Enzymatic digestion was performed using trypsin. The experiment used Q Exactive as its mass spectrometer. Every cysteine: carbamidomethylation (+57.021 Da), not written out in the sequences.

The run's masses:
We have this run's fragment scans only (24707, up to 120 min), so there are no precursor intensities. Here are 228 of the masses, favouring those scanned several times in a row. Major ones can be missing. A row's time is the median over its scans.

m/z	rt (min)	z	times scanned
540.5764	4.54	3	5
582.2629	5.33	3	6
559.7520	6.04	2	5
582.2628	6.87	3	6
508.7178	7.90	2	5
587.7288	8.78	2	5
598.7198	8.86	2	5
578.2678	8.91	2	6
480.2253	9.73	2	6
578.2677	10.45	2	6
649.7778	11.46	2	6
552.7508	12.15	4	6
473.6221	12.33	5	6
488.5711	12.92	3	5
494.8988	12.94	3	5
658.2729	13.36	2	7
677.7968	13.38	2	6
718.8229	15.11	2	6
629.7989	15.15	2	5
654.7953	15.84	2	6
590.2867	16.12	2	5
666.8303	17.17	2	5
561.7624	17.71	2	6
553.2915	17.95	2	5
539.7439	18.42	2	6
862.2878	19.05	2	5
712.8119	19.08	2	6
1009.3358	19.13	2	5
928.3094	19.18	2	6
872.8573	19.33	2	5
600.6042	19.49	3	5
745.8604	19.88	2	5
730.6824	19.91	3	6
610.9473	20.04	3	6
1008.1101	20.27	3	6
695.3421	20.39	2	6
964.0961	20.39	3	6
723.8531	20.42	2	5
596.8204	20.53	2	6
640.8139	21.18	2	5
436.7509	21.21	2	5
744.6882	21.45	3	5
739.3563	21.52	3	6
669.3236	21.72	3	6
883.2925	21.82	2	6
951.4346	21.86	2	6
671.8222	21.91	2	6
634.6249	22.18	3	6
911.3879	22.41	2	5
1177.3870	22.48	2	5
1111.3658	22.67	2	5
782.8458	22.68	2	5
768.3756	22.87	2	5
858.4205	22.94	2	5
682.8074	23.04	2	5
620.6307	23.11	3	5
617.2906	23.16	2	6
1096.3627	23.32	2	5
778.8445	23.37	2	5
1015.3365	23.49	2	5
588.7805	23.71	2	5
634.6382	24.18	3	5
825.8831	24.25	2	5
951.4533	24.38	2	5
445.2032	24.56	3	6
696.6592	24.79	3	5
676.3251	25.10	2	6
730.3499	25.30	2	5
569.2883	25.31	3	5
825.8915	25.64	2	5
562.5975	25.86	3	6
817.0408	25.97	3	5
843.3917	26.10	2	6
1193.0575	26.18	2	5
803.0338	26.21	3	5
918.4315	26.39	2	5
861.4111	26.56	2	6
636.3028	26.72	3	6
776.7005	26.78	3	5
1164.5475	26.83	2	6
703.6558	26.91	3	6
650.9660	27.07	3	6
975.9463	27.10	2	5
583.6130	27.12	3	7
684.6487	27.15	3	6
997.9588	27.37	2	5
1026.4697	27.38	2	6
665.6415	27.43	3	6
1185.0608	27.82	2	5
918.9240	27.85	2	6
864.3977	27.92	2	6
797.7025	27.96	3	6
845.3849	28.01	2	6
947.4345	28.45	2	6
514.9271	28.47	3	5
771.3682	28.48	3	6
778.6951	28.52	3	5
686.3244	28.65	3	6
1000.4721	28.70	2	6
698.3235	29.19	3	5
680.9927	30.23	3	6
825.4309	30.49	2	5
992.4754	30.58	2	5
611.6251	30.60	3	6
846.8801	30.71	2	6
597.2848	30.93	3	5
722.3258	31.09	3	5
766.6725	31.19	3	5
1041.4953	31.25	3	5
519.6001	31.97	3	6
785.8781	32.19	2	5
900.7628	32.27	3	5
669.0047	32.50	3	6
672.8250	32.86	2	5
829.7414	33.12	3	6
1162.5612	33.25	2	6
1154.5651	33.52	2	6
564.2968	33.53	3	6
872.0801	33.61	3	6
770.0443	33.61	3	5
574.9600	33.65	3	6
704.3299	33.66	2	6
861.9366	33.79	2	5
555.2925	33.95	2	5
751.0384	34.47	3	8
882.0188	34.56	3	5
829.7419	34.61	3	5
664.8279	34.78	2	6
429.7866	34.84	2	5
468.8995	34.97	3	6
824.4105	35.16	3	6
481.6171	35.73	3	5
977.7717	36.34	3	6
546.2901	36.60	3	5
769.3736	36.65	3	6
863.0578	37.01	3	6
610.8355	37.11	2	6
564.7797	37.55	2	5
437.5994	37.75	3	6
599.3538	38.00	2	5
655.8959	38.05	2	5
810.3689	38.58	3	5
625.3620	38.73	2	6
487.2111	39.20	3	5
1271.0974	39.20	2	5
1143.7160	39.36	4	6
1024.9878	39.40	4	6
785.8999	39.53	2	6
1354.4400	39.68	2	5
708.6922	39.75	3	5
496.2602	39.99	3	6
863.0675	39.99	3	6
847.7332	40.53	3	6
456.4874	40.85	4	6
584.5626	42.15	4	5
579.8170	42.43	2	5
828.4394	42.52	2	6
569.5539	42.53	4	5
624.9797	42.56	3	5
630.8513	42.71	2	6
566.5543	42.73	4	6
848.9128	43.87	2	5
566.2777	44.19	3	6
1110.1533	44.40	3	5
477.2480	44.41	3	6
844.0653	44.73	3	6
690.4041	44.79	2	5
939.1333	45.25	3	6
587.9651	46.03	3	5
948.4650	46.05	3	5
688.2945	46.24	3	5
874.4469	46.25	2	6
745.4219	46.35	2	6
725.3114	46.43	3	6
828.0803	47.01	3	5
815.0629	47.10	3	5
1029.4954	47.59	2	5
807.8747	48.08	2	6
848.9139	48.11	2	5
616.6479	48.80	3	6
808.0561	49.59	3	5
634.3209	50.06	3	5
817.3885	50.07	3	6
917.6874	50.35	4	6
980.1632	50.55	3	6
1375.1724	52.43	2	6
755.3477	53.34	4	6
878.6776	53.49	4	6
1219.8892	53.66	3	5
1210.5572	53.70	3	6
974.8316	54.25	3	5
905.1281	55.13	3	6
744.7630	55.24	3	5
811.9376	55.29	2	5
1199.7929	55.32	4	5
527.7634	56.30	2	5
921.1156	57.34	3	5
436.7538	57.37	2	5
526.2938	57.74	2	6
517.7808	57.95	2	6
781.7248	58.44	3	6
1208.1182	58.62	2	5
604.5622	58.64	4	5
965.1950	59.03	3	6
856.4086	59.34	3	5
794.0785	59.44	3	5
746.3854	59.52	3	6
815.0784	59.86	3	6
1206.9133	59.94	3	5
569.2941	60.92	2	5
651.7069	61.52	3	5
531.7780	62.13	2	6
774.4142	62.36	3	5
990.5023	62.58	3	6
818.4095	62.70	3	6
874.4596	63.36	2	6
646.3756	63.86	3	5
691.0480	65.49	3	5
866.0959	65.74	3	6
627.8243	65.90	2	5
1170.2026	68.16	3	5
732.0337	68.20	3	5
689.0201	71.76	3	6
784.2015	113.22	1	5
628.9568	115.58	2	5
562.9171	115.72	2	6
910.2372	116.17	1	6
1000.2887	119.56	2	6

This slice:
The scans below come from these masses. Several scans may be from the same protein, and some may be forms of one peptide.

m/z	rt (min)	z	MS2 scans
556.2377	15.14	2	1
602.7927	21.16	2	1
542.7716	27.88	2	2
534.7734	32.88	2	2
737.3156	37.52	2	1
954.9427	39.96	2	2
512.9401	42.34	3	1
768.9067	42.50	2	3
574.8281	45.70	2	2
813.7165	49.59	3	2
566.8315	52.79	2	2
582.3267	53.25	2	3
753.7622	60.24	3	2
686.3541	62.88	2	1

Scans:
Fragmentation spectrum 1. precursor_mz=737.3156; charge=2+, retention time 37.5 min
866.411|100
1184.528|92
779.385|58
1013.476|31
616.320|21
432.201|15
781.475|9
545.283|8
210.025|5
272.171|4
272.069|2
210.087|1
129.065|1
Leading candidate: ECGNFSYAICPR (firm)
Marked peaks: 866.411: y7, 1184.528: y10, 779.385: y6, 1013.476: y8, 616.320: y5, 432.201: y3, 545.283: y4, 272.171: y2, 272.069: b2-H2O

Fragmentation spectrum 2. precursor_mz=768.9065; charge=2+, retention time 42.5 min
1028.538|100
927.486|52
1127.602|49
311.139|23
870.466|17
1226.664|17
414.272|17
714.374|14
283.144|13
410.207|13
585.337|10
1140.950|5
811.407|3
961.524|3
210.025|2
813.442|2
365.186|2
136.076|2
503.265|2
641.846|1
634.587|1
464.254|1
Leading candidate: YFVVTGGVEGNPGLK (firm)
Marked peaks: 1028.538: y11, 927.486: y10, 1127.602: y12, 311.139: b2, 870.466: y9, 1226.664: y13, 414.272: y4, 714.374: y7, 283.144: a2, 410.207: b3, 585.337: y6, 813.442: y8, 136.076: Y immonium, 464.254: y10++

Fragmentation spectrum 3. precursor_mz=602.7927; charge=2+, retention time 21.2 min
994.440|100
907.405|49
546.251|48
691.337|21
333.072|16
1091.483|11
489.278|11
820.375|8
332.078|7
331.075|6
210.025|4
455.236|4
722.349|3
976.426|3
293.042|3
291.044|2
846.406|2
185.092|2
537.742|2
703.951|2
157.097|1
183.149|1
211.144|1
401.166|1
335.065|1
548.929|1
Leading candidate: IPSSESDSLNR (firm)
Marked peaks: 994.440: y9, 907.405: y8, 546.251: y10++, 691.337: y6, 1091.483: y10, 489.278: y4, 820.375: y7, 976.426: y9-H2O, 185.092: internal PS, 537.742: y10-NH3++, 157.097: internal PS-CO, 183.149: a2, 211.144: b2, 401.166: internal PSSE

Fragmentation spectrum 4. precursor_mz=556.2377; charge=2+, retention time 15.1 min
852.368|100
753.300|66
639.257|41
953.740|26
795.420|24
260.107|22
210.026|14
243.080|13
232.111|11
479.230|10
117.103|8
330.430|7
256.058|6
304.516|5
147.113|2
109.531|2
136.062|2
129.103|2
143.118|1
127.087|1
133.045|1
Leading candidate: VCVNCCTAK (firm)
Marked peaks: 852.368: y7, 753.300: y6, 639.257: y5, 260.107: b2, 232.111: a2, 479.230: y4, 147.113: y1, 129.103: y1-H2O

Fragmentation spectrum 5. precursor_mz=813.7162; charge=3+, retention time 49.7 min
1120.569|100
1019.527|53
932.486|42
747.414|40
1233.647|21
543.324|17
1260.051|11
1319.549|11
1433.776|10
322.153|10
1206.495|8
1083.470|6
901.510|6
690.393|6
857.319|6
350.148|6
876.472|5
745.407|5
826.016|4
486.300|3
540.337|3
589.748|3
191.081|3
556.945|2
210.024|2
Leading candidate: YWMNNCHSLITSGQGFGPTIR (firm)
Marked peaks: 1120.569: y11, 1019.527: y10, 932.486: y9, 747.414: y7, 1233.647: y12, 543.324: y5, 1319.549: b10, 1433.776: y14, 322.153: a2, 1206.495: b9, 690.393: y6, 350.148: b2, 486.300: y4

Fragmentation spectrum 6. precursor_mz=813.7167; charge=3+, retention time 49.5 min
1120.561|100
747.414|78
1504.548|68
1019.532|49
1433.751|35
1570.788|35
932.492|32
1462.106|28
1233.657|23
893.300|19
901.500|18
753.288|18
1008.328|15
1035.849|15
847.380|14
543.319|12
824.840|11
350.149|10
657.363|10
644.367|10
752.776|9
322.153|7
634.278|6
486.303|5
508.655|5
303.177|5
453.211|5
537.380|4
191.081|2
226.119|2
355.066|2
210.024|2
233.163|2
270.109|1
The same precursor as scan 5 and at about the same time. The peaks in common include that scan's y4, y5, y7, y9, y10, y11, y12 and y14.
Leading candidate: YWMNNCHSLITSGQGFGPTIR (good)
Marked peaks: 1120.561: y11, 747.414: y7, 1019.532: y10, 1433.751: y14, 932.492: y9, 1233.657: y12, 543.319: y5, 350.149: b2, 322.153: a2, 486.303: y4

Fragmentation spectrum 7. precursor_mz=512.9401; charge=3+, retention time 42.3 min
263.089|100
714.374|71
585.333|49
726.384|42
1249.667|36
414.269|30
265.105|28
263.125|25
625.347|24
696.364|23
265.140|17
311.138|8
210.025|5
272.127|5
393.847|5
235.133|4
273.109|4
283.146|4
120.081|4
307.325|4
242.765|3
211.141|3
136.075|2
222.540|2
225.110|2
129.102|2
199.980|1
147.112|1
Same neutral mass as scan 2, in a different charge state and at about the same time. The peaks in common include that scan's b2, y4, y6 and y7.
Leading candidate: YFVVTGGVEGNPGLK (good)
Marked peaks: 714.374: y7, 585.333: y6, 414.269: y4, 696.364: y7-H2O, 311.138: b2, 283.146: a2, 120.081: F immonium, 136.075: Y immonium, 129.102: y1-H2O, 147.112: y1

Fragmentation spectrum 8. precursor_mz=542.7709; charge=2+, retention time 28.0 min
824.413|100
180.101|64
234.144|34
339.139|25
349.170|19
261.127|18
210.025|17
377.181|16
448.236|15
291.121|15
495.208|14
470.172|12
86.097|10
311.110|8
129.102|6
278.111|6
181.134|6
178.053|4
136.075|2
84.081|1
Leading candidate: LM[Oxidation]YNVVDSK (firm)
Marked peaks: 824.413: y7, 234.144: y2, 349.170: y3, 261.127: b2, 377.181: internal YNV, 448.236: y4, 86.097: L/I immonium, 129.102: y1-H2O, 278.111: internal YN, 136.075: Y immonium, 84.081: K-NH3 immonium

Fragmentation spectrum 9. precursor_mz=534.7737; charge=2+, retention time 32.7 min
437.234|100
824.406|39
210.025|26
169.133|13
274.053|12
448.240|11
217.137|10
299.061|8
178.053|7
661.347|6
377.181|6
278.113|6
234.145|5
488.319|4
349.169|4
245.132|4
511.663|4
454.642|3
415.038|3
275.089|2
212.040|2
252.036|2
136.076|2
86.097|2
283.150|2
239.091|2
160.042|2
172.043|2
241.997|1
Relative to scan 8, this peptide measures about 15.99 Da lighter. Shared peaks include that scan's y2, y3, y4 and y7. Moved by the same mass: that scan's b2 to 245.132.
Leading candidate: LMYNVVDSK (firm)
Marked peaks: 824.406: y7, 448.240: y4, 217.137: a2, 661.347: y6, 377.181: internal YNV, 234.145: y2, 349.169: y3, 245.132: b2, 136.076: Y immonium, 86.097: L/I immonium

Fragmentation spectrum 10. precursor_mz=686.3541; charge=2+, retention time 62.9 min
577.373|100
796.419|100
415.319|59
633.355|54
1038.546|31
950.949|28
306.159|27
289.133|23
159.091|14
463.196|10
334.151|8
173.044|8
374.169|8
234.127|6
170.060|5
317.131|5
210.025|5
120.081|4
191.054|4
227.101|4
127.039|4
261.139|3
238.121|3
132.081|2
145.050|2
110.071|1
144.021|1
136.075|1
Leading candidate: WFEIYPEFLK (good)
Marked peaks: 796.419: y6, 633.355: y5, 1038.546: y8, 306.159: a2, 159.091: W immonium, 463.196: b3, 334.151: b2, 374.169: internal PEF, 120.081: F immonium, 227.101: internal PE, 136.075: Y immonium

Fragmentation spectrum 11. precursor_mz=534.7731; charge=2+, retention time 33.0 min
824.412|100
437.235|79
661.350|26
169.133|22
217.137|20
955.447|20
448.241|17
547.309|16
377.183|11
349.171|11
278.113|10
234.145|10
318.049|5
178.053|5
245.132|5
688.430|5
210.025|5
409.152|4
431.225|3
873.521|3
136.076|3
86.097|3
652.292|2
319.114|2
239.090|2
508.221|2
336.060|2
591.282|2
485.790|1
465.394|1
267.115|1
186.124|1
Same precursor as scan 9 and at about the same time. Shared peaks include scan 9's b2, y2, y3, y4, y6 and y7.
Leading candidate: LMYNVVDSK (firm)
Marked peaks: 824.412: y7, 661.350: y6, 217.137: a2, 955.447: y8, 448.241: y4, 547.309: y5, 377.183: internal YNV, 349.171: y3, 278.113: internal YN, 234.145: y2, 245.132: b2, 409.152: internal MYN, 136.076: Y immonium, 86.097: L/I immonium, 508.221: internal MYNV

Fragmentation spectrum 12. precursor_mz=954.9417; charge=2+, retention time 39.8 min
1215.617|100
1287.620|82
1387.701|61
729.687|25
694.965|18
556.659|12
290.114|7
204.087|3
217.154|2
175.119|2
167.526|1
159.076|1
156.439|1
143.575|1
Leading candidate: SAMMTTADSLDNTQGPIR (good)
Marked peaks: 1215.617: y11, 1387.701: y13, 290.114: b3, 175.119: y1, 159.076: b2

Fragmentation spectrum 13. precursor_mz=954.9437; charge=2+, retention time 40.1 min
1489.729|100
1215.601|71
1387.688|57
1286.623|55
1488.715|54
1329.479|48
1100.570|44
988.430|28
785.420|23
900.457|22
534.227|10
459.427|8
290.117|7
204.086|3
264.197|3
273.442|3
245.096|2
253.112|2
Same precursor as scan 12 and at about the same time. The peaks in common include scan 12's b3, y11 and y13.
Leading candidate: SAMMTTADSLDNTQGPIR (good)
Marked peaks: 1215.601: y11, 1387.688: y13, 1286.623: y12, 1488.715: y14, 1100.570: y10, 785.420: y7, 900.457: y8, 290.117: b3

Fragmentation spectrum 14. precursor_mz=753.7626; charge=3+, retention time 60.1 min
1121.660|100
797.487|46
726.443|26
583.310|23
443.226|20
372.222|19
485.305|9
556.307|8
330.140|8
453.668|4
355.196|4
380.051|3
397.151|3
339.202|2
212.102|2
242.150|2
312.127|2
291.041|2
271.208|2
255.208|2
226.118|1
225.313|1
Leading candidate: NSQLLPSLGIDPNLAIQLPQK (good)
Marked peaks: 1121.660: y10, 797.487: y7, 726.443: y6, 583.310: internal PSLGID, 443.226: b4, 372.222: y3, 485.305: y4, 556.307: b5, 330.140: b3, 355.196: y3-NH3, 339.202: internal QLP, 212.102: internal PN, 242.150: internal QL, 312.127: b3-H2O, 226.118: internal PQ

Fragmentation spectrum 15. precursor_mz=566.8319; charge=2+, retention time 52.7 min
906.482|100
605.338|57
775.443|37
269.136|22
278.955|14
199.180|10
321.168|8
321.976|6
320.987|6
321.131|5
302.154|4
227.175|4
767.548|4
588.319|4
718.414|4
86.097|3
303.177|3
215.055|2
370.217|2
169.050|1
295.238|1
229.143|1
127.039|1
Leading candidate: LIMGLPLYGR (good)
Marked peaks: 906.482: y8, 605.338: y5, 775.443: y7, 199.180: a2, 302.154: internal IMG, 227.175: b2, 588.319: y5-NH3, 718.414: y6, 86.097: L/I immonium, 303.177: y5++

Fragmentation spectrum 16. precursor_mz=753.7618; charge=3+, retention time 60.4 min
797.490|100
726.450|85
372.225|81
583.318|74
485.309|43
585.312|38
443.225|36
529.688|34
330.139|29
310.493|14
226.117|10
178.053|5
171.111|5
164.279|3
Same precursor as scan 14 and at about the same time. Recurring here: that scan's b3, b4, y3, y4, y6 and y7.
Leading candidate: NSQLLPSLGIDPNLAIQLPQK (good)
Marked peaks: 797.490: y7, 726.450: y6, 372.225: y3, 485.309: y4, 443.225: b4, 330.139: b3, 226.117: internal PQ, 171.111: internal LG

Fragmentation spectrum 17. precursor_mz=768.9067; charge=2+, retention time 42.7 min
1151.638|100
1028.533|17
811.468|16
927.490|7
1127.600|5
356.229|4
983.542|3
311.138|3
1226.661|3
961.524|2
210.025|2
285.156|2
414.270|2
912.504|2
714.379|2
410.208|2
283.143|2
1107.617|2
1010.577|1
Same neutral mass as scan 7, in a different charge state and at about the same time. The peaks in common include scan 7's b2, y4 and y7.
Leading candidate: YFVVTGGVEGNPGLK (good)
Marked peaks: 1028.533: y11, 927.490: y10, 1127.600: y12, 311.138: b2, 1226.661: y13, 414.270: y4, 714.379: y7, 410.208: b3, 283.143: a2

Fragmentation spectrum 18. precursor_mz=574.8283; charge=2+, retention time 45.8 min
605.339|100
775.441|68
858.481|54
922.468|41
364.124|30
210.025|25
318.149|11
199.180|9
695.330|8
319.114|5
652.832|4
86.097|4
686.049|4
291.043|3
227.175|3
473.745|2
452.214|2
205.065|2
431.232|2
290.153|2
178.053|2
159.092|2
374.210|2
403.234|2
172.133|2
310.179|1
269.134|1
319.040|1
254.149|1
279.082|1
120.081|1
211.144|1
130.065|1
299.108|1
Compared with scan 15, this peptide measures about 15.99 Da heavier. The peaks in common include that scan's b2, y5 and y7. Shifted by that mass: scan 15's y8 to 922.468.
Leading candidate: LIM[Oxidation]GLPLYGR (good)
Marked peaks: 605.339: y5, 775.441: y7, 858.481: y8-CH4SO, 922.468: y8, 318.149: internal IM[Oxidation]G, 199.180: a2, 86.097: L/I immonium, 227.175: b2, 205.065: internal M[Oxidation]G, 431.232: b4, 374.210: b3, 403.234: a4, 211.144: internal LP

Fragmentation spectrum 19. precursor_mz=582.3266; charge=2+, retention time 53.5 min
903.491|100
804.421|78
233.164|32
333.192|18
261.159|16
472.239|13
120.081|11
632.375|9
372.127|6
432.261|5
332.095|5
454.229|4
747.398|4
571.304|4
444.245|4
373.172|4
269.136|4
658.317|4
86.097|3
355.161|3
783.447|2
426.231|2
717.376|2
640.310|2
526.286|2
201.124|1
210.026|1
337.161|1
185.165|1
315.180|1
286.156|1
Leading candidate: FLVGDSLVWK (firm)
Marked peaks: 903.491: y8, 804.421: y7, 233.164: a2, 333.192: y2, 261.159: b2, 120.081: F immonium, 632.375: y5, 432.261: y3, 747.398: y6, 373.172: internal GDSL, 86.097: L/I immonium, 201.124: internal SL, 315.180: y2-H2O, 286.156: internal VW

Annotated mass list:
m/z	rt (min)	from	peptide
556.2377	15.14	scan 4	VCVNCCTAK
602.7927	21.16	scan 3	IPSSESDSLNR
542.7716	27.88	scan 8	LM[Oxidation]YNVVDSK
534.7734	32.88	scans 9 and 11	LMYNVVDSK
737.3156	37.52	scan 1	ECGNFSYAICPR
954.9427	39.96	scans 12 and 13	SAMMTTADSLDNTQGPIR
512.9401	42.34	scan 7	YFVVTGGVEGNPGLK
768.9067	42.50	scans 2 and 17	YFVVTGGVEGNPGLK
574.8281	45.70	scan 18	LIM[Oxidation]GLPLYGR
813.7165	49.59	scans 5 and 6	YWMNNCHSLITSGQGFGPTIR
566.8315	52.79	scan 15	LIMGLPLYGR
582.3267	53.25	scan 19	FLVGDSLVWK
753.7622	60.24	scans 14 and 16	NSQLLPSLGIDPNLAIQLPQK
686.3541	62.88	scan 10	WFEIYPEFLK